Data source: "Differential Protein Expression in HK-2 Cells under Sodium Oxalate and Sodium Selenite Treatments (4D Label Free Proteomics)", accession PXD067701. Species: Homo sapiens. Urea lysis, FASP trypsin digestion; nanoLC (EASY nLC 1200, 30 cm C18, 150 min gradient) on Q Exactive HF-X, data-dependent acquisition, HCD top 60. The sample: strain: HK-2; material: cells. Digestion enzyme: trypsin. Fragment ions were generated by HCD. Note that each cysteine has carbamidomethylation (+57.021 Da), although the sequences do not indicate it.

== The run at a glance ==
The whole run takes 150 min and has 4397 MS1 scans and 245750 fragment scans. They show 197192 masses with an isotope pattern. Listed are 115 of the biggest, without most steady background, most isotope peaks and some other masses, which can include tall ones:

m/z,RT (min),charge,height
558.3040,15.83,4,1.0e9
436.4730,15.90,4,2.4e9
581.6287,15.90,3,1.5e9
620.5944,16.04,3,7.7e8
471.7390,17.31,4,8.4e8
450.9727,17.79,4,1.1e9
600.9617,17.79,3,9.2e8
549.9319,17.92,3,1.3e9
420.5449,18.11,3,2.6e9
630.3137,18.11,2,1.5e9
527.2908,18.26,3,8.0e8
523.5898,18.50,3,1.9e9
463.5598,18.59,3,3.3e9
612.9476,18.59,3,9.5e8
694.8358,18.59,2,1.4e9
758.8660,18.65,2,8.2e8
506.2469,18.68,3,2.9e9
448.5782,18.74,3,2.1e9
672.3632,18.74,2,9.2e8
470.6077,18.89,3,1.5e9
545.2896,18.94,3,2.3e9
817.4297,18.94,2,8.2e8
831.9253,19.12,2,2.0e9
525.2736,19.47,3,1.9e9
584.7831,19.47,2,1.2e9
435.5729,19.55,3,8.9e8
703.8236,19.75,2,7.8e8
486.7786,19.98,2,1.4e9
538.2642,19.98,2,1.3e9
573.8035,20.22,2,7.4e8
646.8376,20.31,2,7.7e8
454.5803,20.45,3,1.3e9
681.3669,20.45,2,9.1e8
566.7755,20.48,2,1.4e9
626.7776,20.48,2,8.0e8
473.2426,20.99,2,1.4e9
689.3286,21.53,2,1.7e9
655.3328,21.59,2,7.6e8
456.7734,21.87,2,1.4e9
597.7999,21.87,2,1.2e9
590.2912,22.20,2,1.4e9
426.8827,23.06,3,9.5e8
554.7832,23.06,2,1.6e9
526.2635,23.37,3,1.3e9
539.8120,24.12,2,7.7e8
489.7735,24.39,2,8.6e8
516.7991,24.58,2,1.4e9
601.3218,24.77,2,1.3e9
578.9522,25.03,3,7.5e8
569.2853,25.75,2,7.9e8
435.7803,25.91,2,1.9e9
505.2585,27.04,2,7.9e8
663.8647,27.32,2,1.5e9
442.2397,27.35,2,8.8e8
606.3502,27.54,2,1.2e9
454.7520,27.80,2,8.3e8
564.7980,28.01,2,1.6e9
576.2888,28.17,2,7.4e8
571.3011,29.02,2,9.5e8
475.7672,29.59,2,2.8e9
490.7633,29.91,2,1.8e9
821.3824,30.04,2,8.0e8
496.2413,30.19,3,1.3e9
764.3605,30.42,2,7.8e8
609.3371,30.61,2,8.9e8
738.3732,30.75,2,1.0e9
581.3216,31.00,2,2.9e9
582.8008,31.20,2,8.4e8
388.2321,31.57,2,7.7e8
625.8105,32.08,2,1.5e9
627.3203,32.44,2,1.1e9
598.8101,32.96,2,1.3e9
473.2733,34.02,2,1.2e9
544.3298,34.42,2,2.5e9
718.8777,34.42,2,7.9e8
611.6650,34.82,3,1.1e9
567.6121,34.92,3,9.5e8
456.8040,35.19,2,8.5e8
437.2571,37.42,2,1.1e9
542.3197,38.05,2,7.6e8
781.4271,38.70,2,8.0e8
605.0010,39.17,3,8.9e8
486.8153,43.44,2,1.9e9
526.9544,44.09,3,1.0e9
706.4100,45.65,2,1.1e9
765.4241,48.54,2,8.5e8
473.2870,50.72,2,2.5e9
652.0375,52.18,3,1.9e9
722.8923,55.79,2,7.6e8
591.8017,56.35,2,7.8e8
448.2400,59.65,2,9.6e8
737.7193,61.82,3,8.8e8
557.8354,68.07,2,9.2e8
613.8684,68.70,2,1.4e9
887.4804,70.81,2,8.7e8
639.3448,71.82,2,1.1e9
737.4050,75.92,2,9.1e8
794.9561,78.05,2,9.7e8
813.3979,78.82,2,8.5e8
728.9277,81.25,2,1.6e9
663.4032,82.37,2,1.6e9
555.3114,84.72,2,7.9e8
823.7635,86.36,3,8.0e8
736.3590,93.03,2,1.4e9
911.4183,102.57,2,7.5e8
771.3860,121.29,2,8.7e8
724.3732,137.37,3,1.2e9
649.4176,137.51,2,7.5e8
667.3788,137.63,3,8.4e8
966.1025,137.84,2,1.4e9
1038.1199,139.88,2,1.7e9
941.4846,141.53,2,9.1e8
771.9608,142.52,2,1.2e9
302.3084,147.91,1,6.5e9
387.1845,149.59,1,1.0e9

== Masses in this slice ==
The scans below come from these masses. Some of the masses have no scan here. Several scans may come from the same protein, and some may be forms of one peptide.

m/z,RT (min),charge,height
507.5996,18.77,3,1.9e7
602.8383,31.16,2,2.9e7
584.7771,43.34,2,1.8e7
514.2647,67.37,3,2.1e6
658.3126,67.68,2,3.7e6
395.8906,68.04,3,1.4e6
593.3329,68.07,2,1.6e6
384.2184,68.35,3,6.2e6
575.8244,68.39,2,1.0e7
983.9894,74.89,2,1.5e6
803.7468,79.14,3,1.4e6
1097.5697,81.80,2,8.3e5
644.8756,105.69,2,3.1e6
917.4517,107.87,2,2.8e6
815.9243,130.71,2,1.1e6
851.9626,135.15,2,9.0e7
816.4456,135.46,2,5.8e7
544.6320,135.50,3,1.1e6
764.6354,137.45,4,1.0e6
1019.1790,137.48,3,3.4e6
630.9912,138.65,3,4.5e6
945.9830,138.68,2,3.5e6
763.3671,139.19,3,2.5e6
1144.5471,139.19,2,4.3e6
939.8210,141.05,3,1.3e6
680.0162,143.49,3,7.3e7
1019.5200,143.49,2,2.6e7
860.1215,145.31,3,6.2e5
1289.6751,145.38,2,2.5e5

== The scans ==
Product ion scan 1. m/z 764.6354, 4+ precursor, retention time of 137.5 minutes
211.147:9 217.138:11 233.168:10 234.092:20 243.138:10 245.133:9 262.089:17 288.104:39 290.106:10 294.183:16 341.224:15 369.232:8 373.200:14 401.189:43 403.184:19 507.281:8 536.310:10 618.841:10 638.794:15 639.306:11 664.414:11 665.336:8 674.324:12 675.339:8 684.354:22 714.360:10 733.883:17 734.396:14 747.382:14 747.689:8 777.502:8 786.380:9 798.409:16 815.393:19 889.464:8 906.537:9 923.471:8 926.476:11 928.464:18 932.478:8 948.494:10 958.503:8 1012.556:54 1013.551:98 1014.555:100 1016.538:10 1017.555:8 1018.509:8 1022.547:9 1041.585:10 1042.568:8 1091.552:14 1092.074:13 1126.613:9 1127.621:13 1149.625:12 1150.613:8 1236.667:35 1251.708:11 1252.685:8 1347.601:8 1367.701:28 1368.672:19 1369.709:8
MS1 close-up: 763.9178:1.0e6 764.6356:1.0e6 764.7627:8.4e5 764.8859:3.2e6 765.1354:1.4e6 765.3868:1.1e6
Proposed peptides:
1. CTQALYHSSIDALEVMSDQELKELFK 99%
Fragment ions:
- 234.09: a2
- 262.09: b2
- 294.18: y2
- 403.18: SSID internal
- 536.31: y4
- 618.84: y10²⁺
- 638.79: b11²⁺
- 664.41: y5
- 675.34: y11-H2O²⁺
- 684.35: y11²⁺
- 733.88: y12²⁺
- 777.50: y6
- 786.38: b14-H2O²⁺
- 798.41: y13²⁺
- 889.46: y23³⁺
- 906.54: y7
- 1017.56: y8-NH3
- 1091.55: y19²⁺
- 1149.63: y9
- 1236.67: y10
- 1347.60: b12
- 1367.70: y11

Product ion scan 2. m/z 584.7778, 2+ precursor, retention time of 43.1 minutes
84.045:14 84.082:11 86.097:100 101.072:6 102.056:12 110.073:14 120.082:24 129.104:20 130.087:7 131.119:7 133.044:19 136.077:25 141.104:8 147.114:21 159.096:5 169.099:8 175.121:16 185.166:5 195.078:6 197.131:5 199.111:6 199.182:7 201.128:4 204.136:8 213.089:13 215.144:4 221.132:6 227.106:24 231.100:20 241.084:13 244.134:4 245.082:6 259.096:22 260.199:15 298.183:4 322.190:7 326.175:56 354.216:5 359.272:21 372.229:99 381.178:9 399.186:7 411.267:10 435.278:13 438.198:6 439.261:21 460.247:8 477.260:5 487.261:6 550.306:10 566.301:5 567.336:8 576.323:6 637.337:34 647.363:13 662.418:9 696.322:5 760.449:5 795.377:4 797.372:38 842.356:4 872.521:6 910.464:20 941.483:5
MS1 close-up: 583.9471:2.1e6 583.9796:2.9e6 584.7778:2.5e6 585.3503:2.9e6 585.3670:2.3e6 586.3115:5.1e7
Proposed peptides:
1. EELCSDLFR 99%
Fragment ions:
- 84.05: imm. E-H2O
- 86.10: imm. L/I
- 102.06: a1
- 120.08: imm. F
- 133.04: imm. C(cam)
- 175.12: y1
- 231.10: a2
- 241.08: b2-H2O
- 259.10: b2
- 322.19: y2
- 399.19: y6²⁺
- 435.28: y3
- 550.31: y4
- 637.34: y5
- 797.37: y6
- 910.46: y7

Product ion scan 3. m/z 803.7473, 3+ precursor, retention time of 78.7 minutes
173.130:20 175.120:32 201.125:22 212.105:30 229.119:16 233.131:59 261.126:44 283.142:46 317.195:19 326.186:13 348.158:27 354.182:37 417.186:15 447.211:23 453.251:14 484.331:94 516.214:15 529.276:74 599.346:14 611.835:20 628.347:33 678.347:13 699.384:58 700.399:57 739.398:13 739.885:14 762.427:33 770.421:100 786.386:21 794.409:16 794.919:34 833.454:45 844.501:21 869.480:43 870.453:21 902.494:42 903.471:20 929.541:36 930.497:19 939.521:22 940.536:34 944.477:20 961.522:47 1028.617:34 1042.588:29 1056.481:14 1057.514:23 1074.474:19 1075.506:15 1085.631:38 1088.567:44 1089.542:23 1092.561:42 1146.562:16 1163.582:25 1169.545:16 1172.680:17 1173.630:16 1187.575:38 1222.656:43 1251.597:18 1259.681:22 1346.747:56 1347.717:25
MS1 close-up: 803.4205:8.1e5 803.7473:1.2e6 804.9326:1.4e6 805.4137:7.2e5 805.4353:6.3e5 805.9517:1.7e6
Proposed peptides:
1. VESTADDLGDALPGGAAVAAVPDAAR 90%
Fragment ions:
- 175.12: y1
- 201.13: a2
- 212.11: PGG internal
- 229.12: b2
- 283.14: PGGA internal
- 317.20: y3
- 354.18: PGGAA internal
- 453.25: PGGAAV internal
- 529.28: y5
- 611.84: y14²⁺
- 628.35: y6
- 699.38: y7
- 770.42: y8
- 869.48: y9
- 940.54: y10
- 1074.47: b11
- 1146.56: y25-H2O²⁺
- 1169.55: b12-H2O
- 1222.66: y14

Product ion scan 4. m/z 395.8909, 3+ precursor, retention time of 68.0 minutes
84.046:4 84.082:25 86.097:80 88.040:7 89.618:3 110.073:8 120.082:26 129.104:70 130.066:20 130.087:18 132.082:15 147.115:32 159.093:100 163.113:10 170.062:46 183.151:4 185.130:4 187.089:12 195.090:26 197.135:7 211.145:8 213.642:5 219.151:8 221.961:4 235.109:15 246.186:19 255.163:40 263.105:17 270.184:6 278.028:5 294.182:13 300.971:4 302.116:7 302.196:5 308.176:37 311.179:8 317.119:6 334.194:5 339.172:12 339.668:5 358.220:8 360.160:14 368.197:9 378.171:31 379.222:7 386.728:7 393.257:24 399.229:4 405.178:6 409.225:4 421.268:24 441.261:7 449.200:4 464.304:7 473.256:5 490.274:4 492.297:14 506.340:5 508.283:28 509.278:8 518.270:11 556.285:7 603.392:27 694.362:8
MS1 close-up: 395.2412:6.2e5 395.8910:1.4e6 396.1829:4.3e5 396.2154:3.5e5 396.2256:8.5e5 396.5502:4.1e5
Proposed peptides:
1. GHLLAWDFVK 99%
Fragment ions:
- 84.08: imm. K-NH3
- 86.10: imm. L/I
- 88.04: imm. D
- 110.07: imm. H
- 120.08: imm. F
- 129.10: y1-H2O
- 130.09: y1-NH3
- 147.12: y1
- 159.09: imm. W
- 185.13: LA internal
- 195.09: b2
- 197.14: y3²⁺
- 235.11: DF-CO internal
- 246.19: y2
- 263.11: DF internal
- 302.12: WD internal
- 308.18: b3
- 339.17: y5-NH3²⁺
- 393.26: y3
- 421.27: b4
- 464.30: a5
- 490.27: y4-H2O
- 492.30: b5
- 508.28: y4
- 694.36: y5

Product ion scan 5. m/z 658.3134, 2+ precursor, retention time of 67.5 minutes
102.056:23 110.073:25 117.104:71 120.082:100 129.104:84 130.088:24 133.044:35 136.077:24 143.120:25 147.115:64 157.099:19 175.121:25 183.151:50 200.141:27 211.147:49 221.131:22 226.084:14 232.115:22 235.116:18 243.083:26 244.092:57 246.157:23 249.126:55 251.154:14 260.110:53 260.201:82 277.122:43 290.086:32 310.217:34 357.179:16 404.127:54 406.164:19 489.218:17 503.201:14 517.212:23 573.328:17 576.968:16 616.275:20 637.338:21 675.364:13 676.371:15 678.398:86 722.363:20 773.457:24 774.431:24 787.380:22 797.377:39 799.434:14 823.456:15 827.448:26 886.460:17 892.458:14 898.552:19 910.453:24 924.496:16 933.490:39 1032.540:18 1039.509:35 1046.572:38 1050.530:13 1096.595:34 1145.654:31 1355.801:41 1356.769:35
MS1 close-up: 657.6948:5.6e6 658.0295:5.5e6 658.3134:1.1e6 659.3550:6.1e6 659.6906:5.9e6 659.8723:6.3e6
Compared with scan 2, the neutral mass is about 147.07 Da heavier. The peaks in common include that scan's y1, y5 and y7. Moved by the same mass: scan 2's b2 to 406.16 (b3 here).
Proposed peptides:
1. FEELCSDLFR 90%
Fragment ions:
- 102.06: imm. E
- 120.08: imm. F
- 133.04: imm. C(cam)
- 175.12: y1
- 249.13: a2
- 277.12: b2
- 406.16: b3
- 637.34: y5
- 910.45: y7

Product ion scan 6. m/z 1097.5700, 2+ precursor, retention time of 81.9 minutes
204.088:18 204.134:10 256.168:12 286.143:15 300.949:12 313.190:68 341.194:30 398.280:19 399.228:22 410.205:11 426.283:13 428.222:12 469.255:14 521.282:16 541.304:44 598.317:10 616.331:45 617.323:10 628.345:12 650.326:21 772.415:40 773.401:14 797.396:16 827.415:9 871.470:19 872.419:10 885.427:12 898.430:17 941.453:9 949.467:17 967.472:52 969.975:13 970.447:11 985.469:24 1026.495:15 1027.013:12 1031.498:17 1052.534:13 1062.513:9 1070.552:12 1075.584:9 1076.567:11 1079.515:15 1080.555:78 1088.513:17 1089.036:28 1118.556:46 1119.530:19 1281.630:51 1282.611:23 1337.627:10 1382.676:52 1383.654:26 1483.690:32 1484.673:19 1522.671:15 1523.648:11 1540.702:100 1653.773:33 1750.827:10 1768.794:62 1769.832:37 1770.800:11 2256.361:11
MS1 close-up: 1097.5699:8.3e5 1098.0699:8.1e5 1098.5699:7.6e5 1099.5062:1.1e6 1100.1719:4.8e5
Proposed peptides:
1. AAIGIDLGTTYSCVGVFQHGK 99%
Fragment ions:
- 204.13: y2
- 256.17: b3
- 286.14: GID internal
- 313.19: b4
- 341.19: y3
- 399.23: IGID internal
- 469.26: y4
- 541.30: b6
- 616.33: y5
- 772.42: y7
- 827.42: y15²⁺
- 871.47: y8
- 941.45: y17²⁺
- 969.98: y18²⁺
- 1026.50: y19²⁺
- 1031.50: y9
- 1076.57: b11
- 1089.04: parent-NH3²⁺
- 1118.56: y10
- 1281.63: y11
- 1382.68: y12
- 1483.69: y13
- 1540.70: y14
- 1653.77: y15
- 1750.83: y16-H2O

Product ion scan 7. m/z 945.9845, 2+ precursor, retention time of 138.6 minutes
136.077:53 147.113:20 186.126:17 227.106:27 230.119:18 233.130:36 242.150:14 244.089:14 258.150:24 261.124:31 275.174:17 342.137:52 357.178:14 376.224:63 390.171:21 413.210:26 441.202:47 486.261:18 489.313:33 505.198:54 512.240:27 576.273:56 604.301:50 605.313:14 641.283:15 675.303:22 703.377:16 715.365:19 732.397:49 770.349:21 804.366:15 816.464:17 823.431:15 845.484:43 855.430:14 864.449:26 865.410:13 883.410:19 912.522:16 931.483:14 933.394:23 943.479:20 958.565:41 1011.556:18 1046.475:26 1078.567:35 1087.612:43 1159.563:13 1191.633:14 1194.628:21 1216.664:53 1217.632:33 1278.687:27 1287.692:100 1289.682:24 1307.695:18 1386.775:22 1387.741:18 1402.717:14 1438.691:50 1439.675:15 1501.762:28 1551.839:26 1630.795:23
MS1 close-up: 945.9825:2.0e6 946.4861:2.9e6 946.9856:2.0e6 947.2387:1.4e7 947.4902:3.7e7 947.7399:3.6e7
Proposed peptides:
1. YPEDVAEELIQDITQK 99%
Fragment ions:
- 136.08: imm. Y
- 147.11: y1
- 227.11: PE internal
- 233.13: a2
- 242.15: IQ internal
- 258.15: y2-NH3
- 261.12: b2
- 275.17: y2
- 357.18: IQD internal
- 376.22: y3
- 390.17: b3
- 441.20: PEDV internal
- 489.31: y4
- 505.20: b4
- 512.24: PEDVA internal
- 641.28: PEDVAE internal
- 675.30: b6
- 715.37: y6-NH3
- 732.40: y6
- 845.48: y7
- 855.43: y15-H2O²⁺
- 864.45: y15²⁺
- 933.39: b8
- 958.57: y8
- 1046.48: b9
- 1087.61: y9
- 1159.56: b10
- 1216.66: y10
- 1287.69: y11
- 1386.78: y12

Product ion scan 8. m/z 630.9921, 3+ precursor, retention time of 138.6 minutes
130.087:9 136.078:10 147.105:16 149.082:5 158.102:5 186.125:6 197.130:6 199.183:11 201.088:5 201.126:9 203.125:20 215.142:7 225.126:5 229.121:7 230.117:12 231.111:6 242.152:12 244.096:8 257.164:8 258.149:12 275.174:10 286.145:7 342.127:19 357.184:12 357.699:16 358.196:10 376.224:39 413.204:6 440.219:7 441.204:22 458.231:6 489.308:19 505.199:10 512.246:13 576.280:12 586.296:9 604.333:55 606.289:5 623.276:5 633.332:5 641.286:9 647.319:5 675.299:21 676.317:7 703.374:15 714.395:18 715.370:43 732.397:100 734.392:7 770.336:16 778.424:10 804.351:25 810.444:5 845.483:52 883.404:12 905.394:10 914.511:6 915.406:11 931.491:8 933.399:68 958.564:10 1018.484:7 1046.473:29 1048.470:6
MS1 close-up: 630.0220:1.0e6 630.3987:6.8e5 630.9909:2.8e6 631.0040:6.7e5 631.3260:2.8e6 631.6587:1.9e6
Same neutral mass as scan 7, at another charge and at about the same time. Recurring here: that scan's b8, b9, y2, y3, y4, y6, y7 and y8.
Proposed peptides:
1. YPEDVAEELIQDITQK 99%
Fragment ions:
- 130.09: y1-NH3
- 136.08: imm. Y
- 197.13: IT-H2O internal
- 201.09: AE internal
- 201.13: DI-CO internal
- 215.14: IT internal
- 229.12: DI internal
- 230.12: TQ internal
- 242.15: IQ internal
- 244.10: QD internal
- 257.16: y2-H2O
- 258.15: y2-NH3
- 275.17: y2
- 286.15: DVA internal
- 357.70: y6-H2O²⁺
- 376.22: y3
- 441.20: PEDV internal
- 458.23: QDIT internal
- 489.31: y4
- 505.20: b4
- 604.33: y5
- 641.29: PEDVAE internal
- 675.30: b6
- 714.40: y6-H2O
- 715.37: y6-NH3
- 732.40: y6
- 804.35: b7
- 845.48: y7
- 905.39: a8
- 933.40: b8
- 958.56: y8
- 1018.48: a9
- 1046.47: b9

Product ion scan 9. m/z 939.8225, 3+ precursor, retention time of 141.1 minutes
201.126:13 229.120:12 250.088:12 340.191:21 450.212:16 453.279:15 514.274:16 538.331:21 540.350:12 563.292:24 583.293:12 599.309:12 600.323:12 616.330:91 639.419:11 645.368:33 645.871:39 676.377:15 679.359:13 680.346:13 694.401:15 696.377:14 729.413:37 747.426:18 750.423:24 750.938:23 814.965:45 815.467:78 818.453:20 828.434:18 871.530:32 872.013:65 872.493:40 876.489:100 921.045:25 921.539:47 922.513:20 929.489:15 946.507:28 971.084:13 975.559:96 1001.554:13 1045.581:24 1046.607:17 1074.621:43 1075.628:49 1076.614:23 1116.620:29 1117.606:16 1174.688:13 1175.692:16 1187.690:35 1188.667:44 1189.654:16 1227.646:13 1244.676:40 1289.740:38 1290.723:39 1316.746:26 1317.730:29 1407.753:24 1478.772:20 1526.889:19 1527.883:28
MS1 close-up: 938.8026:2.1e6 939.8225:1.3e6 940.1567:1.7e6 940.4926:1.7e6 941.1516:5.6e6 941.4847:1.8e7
Proposed peptides:
1. DLNK[Carbamyl]SINPDEAVAYGAAVQAAILMGDK 40%
2. another sequence or form 60%
Fragment ions:
- 201.13: a2
- 229.12: b2
- 450.21: y4
- 514.27: b4
- 563.29: y5
- 583.29: b5-H2O
- 676.38: y6
- 696.38: b6-H2O
- 729.41: y7-H2O
- 747.43: y7
- 818.45: y8
- 828.43: b7
- 929.49: y9-NH3
- 946.51: y9
- 1045.58: y10
- 1116.62: y11
- 1227.65: y13-NH3
- 1244.68: y13
- 1407.75: y14
- 1478.77: y15

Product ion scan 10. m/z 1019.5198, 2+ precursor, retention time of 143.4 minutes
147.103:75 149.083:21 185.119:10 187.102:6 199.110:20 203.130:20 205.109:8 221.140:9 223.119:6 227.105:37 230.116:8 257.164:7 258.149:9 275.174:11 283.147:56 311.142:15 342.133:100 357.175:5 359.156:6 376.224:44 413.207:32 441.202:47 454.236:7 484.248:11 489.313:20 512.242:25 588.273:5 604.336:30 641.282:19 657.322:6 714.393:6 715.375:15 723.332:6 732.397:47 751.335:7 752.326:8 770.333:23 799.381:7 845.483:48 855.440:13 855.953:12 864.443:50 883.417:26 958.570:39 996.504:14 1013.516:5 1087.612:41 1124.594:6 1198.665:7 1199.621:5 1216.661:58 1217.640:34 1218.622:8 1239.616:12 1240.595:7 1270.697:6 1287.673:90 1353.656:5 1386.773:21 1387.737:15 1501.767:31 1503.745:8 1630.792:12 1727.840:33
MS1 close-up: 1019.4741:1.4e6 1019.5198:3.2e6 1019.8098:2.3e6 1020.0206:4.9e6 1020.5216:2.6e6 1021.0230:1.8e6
Relative to scan 8, the neutral mass is about 147.07 Da heavier. The peaks in common include scan 8's y2, y3, y4, y5, y6, y7 and y8.
Proposed peptides:
1. FYPEDVAEELIQDITQK 99%
Fragment ions:
- 199.11: PE-CO internal
- 227.11: PE internal
- 230.12: TQ internal
- 257.16: y2-H2O
- 258.15: y2-NH3
- 275.17: y2
- 283.15: a2
- 311.14: b2
- 342.13: PED internal
- 376.22: y3
- 441.20: PEDV internal
- 489.31: y4
- 512.24: PEDVA internal
- 604.34: y5
- 641.28: PEDVAE internal
- 714.39: y6-H2O
- 715.38: y6-NH3
- 732.40: y6
- 751.34: b6
- 845.48: y7
- 855.44: y15-H2O²⁺
- 864.44: y15²⁺
- 958.57: y8
- 1087.61: y9
- 1198.67: y10-H2O
- 1199.62: y10-NH3
- 1216.66: y10
- 1287.67: y11
- 1386.77: y12
- 1501.77: y13

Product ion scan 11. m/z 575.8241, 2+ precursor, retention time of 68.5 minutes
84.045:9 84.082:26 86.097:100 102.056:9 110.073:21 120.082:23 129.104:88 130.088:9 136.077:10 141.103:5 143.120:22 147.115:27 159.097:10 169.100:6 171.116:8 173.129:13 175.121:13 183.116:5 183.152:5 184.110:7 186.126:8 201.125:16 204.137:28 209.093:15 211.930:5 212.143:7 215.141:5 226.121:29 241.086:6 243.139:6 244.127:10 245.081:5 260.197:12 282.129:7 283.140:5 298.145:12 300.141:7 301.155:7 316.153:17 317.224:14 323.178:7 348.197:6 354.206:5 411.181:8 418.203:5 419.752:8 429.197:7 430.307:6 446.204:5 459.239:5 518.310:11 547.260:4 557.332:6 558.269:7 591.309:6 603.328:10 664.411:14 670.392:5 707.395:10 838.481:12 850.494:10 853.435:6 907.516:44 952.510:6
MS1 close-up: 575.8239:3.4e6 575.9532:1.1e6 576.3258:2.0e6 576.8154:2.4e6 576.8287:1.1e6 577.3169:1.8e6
Proposed peptides:
1. DKGWSFLLGK 99%
Fragment ions:
- 84.08: imm. K-NH3
- 86.10: imm. L/I
- 120.08: imm. F
- 129.10: y1-H2O
- 130.09: y1-NH3
- 147.12: y1
- 186.13: y2-H2O
- 204.14: y2
- 226.12: b2-H2O
- 283.14: b3-H2O
- 301.16: b3
- 317.22: y3
- 348.20: SFL internal
- 430.31: y4
- 459.24: KGWS internal
- 518.31: y9²⁺
- 664.41: y6
- 850.49: y7
- 907.52: y8

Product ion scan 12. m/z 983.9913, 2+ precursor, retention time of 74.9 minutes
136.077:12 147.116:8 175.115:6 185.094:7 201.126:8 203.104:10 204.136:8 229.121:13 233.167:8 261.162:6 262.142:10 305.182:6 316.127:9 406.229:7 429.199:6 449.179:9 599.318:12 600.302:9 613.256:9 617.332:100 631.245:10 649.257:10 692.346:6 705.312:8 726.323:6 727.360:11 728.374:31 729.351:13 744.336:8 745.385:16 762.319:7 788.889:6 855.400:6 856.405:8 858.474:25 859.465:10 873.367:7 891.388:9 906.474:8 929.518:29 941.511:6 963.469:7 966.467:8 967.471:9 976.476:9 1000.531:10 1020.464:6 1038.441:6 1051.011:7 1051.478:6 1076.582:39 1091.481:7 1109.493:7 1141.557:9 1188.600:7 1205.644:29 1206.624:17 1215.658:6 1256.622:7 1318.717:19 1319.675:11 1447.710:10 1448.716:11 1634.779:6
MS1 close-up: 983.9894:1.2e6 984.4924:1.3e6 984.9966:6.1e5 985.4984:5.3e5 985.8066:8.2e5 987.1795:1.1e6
Proposed peptides:
1. TTMDAELEFAIQPNTTGK 99%
Fragment ions:
- 147.12: y1
- 185.09: b2-H2O
- 203.10: b2
- 204.14: y2
- 305.18: y3
- 406.23: y4
- 429.20: DAEL internal
- 449.18: b4
- 599.32: y6-H2O
- 600.30: y6-NH3
- 617.33: y6
- 631.25: b6-H2O
- 649.26: b6
- 728.37: y7-NH3
- 744.34: b7-H2O
- 745.39: y7
- 858.47: y8
- 873.37: b8-H2O
- 891.39: b8
- 929.52: y9
- 1020.46: b9-H2O
- 1038.44: b9
- 1076.58: y10
- 1091.48: b10-H2O
- 1109.49: b10
- 1188.60: y11-NH3
- 1205.64: y11
- 1318.72: y12
- 1447.71: b13
- 1448.72: b13 isotope

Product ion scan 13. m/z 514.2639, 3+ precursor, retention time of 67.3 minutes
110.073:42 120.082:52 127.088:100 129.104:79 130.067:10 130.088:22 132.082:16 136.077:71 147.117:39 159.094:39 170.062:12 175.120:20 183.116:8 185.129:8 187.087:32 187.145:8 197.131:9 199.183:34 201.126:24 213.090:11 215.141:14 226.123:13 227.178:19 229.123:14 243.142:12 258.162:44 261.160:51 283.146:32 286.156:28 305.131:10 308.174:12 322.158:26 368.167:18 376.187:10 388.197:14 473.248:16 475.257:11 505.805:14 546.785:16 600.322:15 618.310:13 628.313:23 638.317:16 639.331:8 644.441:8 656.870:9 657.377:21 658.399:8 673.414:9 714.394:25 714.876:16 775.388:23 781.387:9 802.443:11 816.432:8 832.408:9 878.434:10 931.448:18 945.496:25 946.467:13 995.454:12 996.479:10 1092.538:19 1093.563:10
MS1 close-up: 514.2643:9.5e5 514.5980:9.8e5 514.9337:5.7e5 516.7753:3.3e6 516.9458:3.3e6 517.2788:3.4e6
Proposed peptides:
1. VWYFGLHYVDNK 99%
Fragment ions:
- 110.07: imm. H
- 120.08: imm. F
- 129.10: y1-H2O
- 130.09: y1-NH3
- 136.08: imm. Y
- 147.12: y1
- 159.09: imm. W
- 229.12: y4-H2O²⁺
- 258.16: a2
- 261.16: y2
- 286.16: b2
- 308.17: GLH internal
- 368.17: YFG internal
- 376.19: y3
- 388.20: y6²⁺
- 473.25: y8²⁺
- 475.26: y4
- 546.79: y9²⁺
- 628.31: y10²⁺
- 638.32: y5
- 775.39: y6
- 945.50: y8
- 1092.54: y9

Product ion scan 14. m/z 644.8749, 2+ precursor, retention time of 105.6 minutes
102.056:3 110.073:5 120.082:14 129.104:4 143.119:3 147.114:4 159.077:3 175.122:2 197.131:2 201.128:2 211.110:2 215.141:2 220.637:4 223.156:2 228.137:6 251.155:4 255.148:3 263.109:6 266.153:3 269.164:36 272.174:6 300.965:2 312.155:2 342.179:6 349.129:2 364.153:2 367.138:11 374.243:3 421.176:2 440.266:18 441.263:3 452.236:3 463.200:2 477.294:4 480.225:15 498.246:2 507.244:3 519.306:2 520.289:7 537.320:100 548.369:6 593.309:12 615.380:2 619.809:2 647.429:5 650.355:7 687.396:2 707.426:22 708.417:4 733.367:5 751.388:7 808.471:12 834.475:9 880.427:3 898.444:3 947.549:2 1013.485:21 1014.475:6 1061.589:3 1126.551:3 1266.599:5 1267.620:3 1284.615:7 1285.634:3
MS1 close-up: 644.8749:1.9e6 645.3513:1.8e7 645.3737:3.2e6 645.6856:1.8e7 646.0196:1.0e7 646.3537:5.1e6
Proposed peptides:
1. INNIFELAGLGK 75%
2. another sequence or form 25%
Fragment ions:
- 102.06: imm. E
- 120.08: imm. F
- 129.10: y1-H2O
- 147.11: y1
- 211.11: b2-NH3
- 228.14: b2
- 342.18: b3
- 374.24: y4
- 687.40: y7
- 834.48: y8
- 947.55: y9
- 1061.59: y10

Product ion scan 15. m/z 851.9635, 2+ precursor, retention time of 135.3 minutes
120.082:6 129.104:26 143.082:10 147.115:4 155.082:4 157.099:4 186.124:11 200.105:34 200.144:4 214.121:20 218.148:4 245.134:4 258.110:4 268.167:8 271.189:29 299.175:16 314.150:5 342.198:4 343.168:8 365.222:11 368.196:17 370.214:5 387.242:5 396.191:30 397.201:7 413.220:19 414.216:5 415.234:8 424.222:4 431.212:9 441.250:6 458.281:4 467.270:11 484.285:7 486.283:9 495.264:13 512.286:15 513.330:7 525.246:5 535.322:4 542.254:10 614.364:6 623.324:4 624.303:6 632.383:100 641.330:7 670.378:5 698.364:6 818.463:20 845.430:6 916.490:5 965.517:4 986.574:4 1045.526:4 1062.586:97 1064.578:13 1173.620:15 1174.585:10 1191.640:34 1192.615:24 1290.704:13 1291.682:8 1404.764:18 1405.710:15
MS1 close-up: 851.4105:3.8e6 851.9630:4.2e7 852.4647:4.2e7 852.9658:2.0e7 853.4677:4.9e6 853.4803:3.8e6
Proposed peptides:
1. AAGVNVEPFWPGLFAK 99%
Fragment ions:
- 120.08: imm. F
- 129.10: y1-H2O
- 143.08: b2
- 147.12: y1
- 155.08: PG internal
- 157.10: GV internal
- 186.12: VN-CO internal
- 200.11: b3
- 214.12: VN internal
- 218.15: y2
- 268.17: PGL internal
- 299.18: b4
- 365.22: y3
- 370.21: GVNV internal
- 396.19: b5-NH3
- 413.22: b5
- 431.21: PFW internal
- 495.26: b6-NH3
- 512.29: b6
- 535.32: y5
- 623.32: b7-H2O
- 624.30: b7-NH3
- 632.38: y6
- 641.33: b7
- 818.46: y7
- 965.52: y8
- 1062.59: y9
- 1173.62: y10-H2O
- 1174.59: y10-NH3
- 1191.64: y10
- 1290.70: y11
- 1404.76: y12

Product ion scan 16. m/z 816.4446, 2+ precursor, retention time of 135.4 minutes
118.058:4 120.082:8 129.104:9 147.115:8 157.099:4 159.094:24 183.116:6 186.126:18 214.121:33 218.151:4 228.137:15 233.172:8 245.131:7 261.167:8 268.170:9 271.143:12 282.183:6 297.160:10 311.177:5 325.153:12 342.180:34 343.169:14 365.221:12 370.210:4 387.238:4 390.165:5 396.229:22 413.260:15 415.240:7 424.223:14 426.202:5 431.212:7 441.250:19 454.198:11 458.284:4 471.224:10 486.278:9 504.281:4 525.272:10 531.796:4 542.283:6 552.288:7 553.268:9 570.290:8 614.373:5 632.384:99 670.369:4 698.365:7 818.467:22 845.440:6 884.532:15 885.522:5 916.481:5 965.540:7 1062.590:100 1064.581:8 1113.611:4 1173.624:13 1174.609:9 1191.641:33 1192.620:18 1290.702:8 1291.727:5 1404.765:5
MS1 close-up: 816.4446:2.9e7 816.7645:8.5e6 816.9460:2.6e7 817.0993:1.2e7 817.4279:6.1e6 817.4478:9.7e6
Against scan 15, the neutral mass is about 71.04 Da lighter. Recurring here: scan 15's y2, y3, y6, y7, y9, y10, y11 and y12. Shifted by that mass: scan 15's b4 to 228.14 (b3 here), b5 to 342.18 (b4 here), b6 to 441.25 (b5 here), b7 to 570.29 (b6 here).
Proposed peptides:
1. AGVNVEPFWPGLFAK 99%
Fragment ions:
- 120.08: imm. F
- 129.10: y1-H2O
- 147.12: y1
- 157.10: GV internal
- 159.09: imm. W
- 186.13: VN-CO internal
- 214.12: VN internal
- 218.15: y2
- 228.14: b3
- 245.13: PF internal
- 268.17: PGL internal
- 271.14: GVN internal
- 325.15: b4-NH3
- 342.18: b4
- 365.22: y3
- 370.21: GVNV internal
- 415.24: PGLF internal
- 424.22: b5-NH3
- 431.21: PFW internal
- 441.25: b5
- 486.28: PGLFA internal
- 531.80: y9²⁺
- 552.29: b6-H2O
- 553.27: b6-NH3
- 570.29: b6
- 632.38: y6
- 818.47: y7
- 965.54: y8
- 1062.59: y9
- 1173.62: y10-H2O
- 1174.61: y10-NH3
- 1191.64: y10
- 1290.70: y11
- 1404.77: y12

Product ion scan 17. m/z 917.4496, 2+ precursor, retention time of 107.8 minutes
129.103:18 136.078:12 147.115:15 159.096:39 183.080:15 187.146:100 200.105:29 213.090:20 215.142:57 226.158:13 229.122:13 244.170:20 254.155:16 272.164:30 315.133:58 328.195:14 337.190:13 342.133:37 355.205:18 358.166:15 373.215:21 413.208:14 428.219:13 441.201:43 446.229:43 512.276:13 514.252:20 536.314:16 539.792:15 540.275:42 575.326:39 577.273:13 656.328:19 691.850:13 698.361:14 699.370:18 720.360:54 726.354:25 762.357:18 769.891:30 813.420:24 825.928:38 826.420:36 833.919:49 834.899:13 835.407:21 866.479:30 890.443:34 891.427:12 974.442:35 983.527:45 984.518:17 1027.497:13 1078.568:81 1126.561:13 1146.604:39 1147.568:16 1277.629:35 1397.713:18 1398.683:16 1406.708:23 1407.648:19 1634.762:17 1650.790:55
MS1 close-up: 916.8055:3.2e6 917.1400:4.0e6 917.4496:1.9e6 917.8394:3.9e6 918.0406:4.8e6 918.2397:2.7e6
Proposed peptides:
1. AQDLEMYGINYFEIK 99%
Fragment ions:
- 129.10: y1-H2O
- 136.08: imm. Y
- 147.12: y1
- 183.08: b2-NH3
- 200.11: b2
- 315.13: b3
- 428.22: b4
- 536.31: y4
- 699.37: y5
- 813.42: y6
- 983.53: y8
- 1146.60: y9
- 1277.63: y10
- 1406.71: y11
- 1634.76: y13

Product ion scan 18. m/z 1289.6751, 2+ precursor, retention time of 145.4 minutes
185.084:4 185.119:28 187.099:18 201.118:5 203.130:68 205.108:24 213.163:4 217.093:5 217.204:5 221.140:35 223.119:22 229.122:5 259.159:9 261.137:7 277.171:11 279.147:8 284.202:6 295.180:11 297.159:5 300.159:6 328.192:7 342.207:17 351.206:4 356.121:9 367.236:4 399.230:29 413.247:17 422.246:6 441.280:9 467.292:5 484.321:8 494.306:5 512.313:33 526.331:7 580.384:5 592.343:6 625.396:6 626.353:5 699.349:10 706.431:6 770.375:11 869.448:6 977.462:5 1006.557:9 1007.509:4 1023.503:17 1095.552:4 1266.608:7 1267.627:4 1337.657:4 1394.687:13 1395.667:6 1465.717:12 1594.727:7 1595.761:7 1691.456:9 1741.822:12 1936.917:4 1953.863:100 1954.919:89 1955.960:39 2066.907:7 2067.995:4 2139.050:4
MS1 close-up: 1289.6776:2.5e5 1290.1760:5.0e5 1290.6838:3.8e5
Proposed peptides:
1. LDLVAIPDFEAGAMENWGLLTFR 99%
Fragment ions:
- 229.12: b2
- 342.21: b3
- 494.31: b5-H2O
- 512.31: b5
- 625.40: b6
- 706.43: y6
- 977.46: y17²⁺
- 1006.56: y8
- 1095.55: b10-H2O
- 1266.61: y10
- 1337.66: y11
- 1394.69: y12
- 1465.72: y13
- 1741.82: y15
- 1936.92: y17-NH3
- 2139.05: b20-NH3

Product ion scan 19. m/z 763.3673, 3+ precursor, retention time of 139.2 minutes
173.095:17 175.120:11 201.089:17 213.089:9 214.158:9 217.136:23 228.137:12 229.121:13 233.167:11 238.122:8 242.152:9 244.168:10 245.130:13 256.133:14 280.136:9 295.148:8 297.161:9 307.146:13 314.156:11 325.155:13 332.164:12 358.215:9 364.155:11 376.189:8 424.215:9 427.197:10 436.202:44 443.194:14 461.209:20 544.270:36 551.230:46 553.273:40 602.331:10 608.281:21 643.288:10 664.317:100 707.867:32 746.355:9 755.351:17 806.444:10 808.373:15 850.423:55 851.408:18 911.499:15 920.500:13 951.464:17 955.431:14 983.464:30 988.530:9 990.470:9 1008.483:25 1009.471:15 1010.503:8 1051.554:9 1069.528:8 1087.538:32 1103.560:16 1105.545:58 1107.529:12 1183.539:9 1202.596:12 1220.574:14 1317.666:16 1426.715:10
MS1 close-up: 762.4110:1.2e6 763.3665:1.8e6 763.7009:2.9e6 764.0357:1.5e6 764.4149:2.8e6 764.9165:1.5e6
Proposed peptides:
1. EAPFSEFFLDPGTSVLDTCR 99%
Fragment ions:
- 173.10: a2
- 175.12: y1
- 201.09: b2
- 213.09: DP internal
- 217.14: PF-CO internal
- 229.12: LD internal
- 238.12: PGT-H2O internal
- 245.13: PF internal
- 256.13: PGT internal
- 280.14: b3-H2O
- 295.15: FF internal
- 332.16: PFS internal
- 364.16: FSE internal
- 376.19: FLD internal
- 427.20: b4-H2O
- 436.20: y3
- 461.21: PFSE internal
- 544.27: y10-H2O²⁺
- 551.23: y4
- 553.27: y10²⁺
- 608.28: PFSEF internal
- 643.29: b6-H2O
- 664.32: y5
- 746.36: y6-NH3
- 755.35: PFSEFF internal
- 850.42: y7
- 951.46: y8
- 955.43: b8
- 990.47: y9-H2O
- 1008.48: y9
- 1087.54: y10-H2O
- 1105.55: y10
- 1183.54: b10
- 1220.57: y11

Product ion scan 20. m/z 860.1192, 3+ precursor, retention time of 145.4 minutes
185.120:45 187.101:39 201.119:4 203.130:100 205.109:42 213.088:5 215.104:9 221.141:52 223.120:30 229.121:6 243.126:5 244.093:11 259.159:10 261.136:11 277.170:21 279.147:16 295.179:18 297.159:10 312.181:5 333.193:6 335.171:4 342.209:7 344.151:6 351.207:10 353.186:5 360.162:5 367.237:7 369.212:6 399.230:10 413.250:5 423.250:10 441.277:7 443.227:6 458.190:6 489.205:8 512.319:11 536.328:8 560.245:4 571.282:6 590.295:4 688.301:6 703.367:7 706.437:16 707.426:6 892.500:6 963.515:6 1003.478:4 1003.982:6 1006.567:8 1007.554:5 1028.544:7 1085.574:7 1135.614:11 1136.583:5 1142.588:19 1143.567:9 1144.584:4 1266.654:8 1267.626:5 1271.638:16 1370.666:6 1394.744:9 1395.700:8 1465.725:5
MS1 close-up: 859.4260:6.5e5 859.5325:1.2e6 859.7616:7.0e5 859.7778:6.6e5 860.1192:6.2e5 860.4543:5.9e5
Same neutral mass as scan 18, in a different charge state and at about the same time. Recurring here: that scan's b2, b3, b5, y6, y8 and y13.
Proposed peptides:
1. LDLVAIPDFEAGAMENWGLLTFR 90%
Fragment ions:
- 229.12: b2
- 342.21: b3
- 423.25: y3
- 441.28: b4
- 512.32: b5
- 536.33: y4
- 706.44: y6
- 892.50: y7
- 1006.57: y8
- 1135.61: y9
- 1266.65: y10
- 1465.73: y13
Likely co-fragmented peptide: DVENIMVEEFVEGGPLDLFMHR (3+, m/z 859.42): b2 215.10, y2 312.18, b3 344.15, y3 443.23, b5 571.28, y4 590.30, y8 1028.54, y9 1085.57, y10 1142.59, y11 1271.64

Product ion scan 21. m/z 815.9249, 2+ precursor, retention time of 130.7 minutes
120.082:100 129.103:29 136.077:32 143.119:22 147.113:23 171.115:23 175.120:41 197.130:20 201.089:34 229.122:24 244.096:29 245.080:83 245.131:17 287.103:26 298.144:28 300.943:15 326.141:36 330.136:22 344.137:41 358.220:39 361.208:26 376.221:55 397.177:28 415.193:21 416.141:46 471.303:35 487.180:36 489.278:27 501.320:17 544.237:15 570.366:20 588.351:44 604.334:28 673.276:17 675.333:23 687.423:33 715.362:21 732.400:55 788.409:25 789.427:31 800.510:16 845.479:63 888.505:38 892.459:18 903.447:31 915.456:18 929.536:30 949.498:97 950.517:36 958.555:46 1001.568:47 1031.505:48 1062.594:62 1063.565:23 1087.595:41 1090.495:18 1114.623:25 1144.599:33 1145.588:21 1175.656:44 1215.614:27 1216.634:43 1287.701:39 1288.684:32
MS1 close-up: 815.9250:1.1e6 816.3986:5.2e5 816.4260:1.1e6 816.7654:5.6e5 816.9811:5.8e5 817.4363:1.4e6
Compared with scan 7, this peptide measures about 260.12 Da lighter. The peaks in common include that scan's y1, y3, y6, y7, y8, y9 and y11. Shifted by that mass: that scan's b4 to 245.08 (b2 here), b6 to 415.19 (b4 here), b8 to 673.28 (b6 here).
Proposed peptides:
1. EDVAEELIQDITQK 99%
Fragment ions:
- 129.10: y1-H2O
- 147.11: y1
- 245.08: b2
- 326.14: b3-H2O
- 376.22: y3
- 397.18: b4-H2O
- 415.19: b4
- 471.30: y4-H2O
- 544.24: b5
- 604.33: y5
- 673.28: b6
- 715.36: y6-NH3
- 732.40: y6
- 845.48: y7
- 958.56: y8
- 1087.60: y9
- 1216.63: y10
- 1287.70: y11

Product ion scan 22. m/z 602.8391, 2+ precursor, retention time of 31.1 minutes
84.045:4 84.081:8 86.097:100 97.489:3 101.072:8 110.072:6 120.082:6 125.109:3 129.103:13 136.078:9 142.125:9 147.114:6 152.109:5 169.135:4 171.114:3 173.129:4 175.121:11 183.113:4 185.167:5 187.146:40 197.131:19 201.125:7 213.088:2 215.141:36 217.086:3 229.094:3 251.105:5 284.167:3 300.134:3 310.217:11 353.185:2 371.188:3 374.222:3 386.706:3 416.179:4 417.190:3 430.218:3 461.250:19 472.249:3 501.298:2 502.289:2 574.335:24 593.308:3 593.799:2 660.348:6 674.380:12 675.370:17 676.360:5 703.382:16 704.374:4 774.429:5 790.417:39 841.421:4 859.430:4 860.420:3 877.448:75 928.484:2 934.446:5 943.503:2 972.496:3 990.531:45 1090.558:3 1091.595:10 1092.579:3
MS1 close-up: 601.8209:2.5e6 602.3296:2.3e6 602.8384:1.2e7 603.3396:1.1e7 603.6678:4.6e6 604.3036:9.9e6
Proposed peptides:
1. LTLSSELSQAR 99%
Fragment ions:
- 84.05: imm. E-H2O
- 86.10: imm. L/I
- 101.07: imm. Q
- 173.13: LS-CO internal
- 175.12: y1
- 183.11: LS-H2O internal
- 187.15: a2
- 197.13: b2-H2O
- 201.13: LS internal
- 215.14: b2
- 217.09: SE internal
- 310.22: b3-H2O
- 374.22: y3
- 386.71: y7-H2O²⁺
- 430.22: y8-H2O²⁺
- 461.25: y4
- 502.29: b5
- 574.34: y5
- 703.38: y6
- 790.42: y7
- 859.43: y8-H2O
- 860.42: y8-NH3
- 877.45: y8
- 990.53: y9

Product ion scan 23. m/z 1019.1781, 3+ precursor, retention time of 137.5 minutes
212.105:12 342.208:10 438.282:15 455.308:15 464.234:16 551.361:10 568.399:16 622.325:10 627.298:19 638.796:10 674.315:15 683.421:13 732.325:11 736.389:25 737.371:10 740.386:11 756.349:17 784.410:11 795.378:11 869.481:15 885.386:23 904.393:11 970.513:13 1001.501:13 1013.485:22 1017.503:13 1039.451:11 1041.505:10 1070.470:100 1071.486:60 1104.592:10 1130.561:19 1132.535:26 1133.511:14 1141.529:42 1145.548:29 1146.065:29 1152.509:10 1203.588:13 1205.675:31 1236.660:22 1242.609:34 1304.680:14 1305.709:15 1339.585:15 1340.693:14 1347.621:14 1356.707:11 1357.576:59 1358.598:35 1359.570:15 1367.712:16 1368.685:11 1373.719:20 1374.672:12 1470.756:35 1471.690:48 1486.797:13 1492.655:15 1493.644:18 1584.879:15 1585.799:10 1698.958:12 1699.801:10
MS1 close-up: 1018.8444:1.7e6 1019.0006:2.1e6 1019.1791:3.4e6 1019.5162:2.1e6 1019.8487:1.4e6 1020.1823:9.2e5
Proposed peptides:
1. KQVVIDGETCLLDILDTAGQEEYSAMR as its M+1 isotope 90%
Fragment ions:
- 342.21: b6²⁺
- 438.28: b4-NH3
- 455.31: b4
- 464.23: y4
- 551.36: b5-NH3
- 622.33: b11²⁺
- 627.30: y5
- 683.42: b6
- 736.39: b13²⁺
- 756.35: y6
- 784.41: b14-NH3²⁺
- 869.48: b8
- 885.39: y7
- 970.51: b9
- 1070.47: y9
- 1130.56: b10
- 1339.59: y12-H2O
- 1356.71: b12
- 1357.58: y12

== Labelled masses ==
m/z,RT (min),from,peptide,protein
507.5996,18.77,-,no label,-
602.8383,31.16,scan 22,LTLSSELSQAR,EZR
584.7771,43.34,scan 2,EELCSDLFR,HSPA1A (or a close relative)
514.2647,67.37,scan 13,VWYFGLHYVDNK,EZR
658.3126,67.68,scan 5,FEELCSDLFR,HSPA1A (or a close relative)
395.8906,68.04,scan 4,GHLLAWDFVK,LNPEP
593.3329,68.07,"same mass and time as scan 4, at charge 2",GHLLAWDFVK,LNPEP
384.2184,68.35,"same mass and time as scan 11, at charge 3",DKGWSFLLGK,LNPEP
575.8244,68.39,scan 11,DKGWSFLLGK,LNPEP
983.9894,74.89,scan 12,TTMDAELEFAIQPNTTGK,EZR (or a close relative)
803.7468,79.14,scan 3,VESTADDLGDALPGGAAVAAVPDAAR,RIOX1
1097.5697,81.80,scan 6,AAIGIDLGTTYSCVGVFQHGK,HSPA1A
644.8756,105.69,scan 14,INNIFELAGLGK (uncertain),"LNPEP, if the peptide is right"
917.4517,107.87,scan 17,AQDLEMYGINYFEIK,EZR
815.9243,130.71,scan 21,EDVAEELIQDITQK,EZR
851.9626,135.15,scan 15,AAGVNVEPFWPGLFAK,RPLP1
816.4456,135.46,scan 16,AGVNVEPFWPGLFAK,RPLP1
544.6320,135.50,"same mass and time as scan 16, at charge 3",AGVNVEPFWPGLFAK,RPLP1
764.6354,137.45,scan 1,CTQALYHSSIDALEVMSDQELKELFK,YARS2
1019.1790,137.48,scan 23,KQVVIDGETCLLDILDTAGQEEYSAMR as its M+1 isotope,-
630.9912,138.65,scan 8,YPEDVAEELIQDITQK,EZR
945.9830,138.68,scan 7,YPEDVAEELIQDITQK,EZR
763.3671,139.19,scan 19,EAPFSEFFLDPGTSVLDTCR,YARS2
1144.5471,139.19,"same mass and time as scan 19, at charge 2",EAPFSEFFLDPGTSVLDTCR,YARS2
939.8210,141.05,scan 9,DLNK[Carbamyl]SINPDEAVAYGAAVQAAILMGDK (only a guess),"HSPA1A (or a close relative), if the peptide is right"
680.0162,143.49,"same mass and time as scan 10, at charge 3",FYPEDVAEELIQDITQK,EZR
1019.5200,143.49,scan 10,FYPEDVAEELIQDITQK,EZR
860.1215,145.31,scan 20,LDLVAIPDFEAGAMENWGLLTFR,LNPEP
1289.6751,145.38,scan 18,LDLVAIPDFEAGAMENWGLLTFR,LNPEP

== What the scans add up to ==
- Scans 1 and 19: 2 peptides of Tyrosine--tRNA ligase, mitochondrial (YARS2, Q9Y2Z4). These scans cover residues 369-414 of its 477 residues.
- Scans 2, 5 and 6: 3 peptides of Heat shock 70 kDa protein 1A (HSPA1A, P0DMV8). These scans cover residues 5-25 and 302-311 of its 641 residues. 2 of the peptides could also come from a close relative. Scan 9 may belong here too.
- Scans 4, 11, 18 and 20: 3 peptides of Leucyl-cystinyl aminopeptidase (LNPEP, Q9UIQ6). These scans cover residues 417-439, 871-880 and 937-946 of its 1025 residues. Scan 14 may belong here too.
- Scans 7, 8, 10, 12, 13, 17, 21 and 22: 7 peptides of Ezrin (EZR, P15311). These scans cover residues 10-27, 42-53, 84-100, 195-209 and 532-542 of its 586 residues. 1 of the peptides could also come from a close relative.
- Scans 15 and 16: 2 peptides of Large ribosomal subunit protein P1 (RPLP1, P05386). These scans cover residues 34-49 of its 114 residues.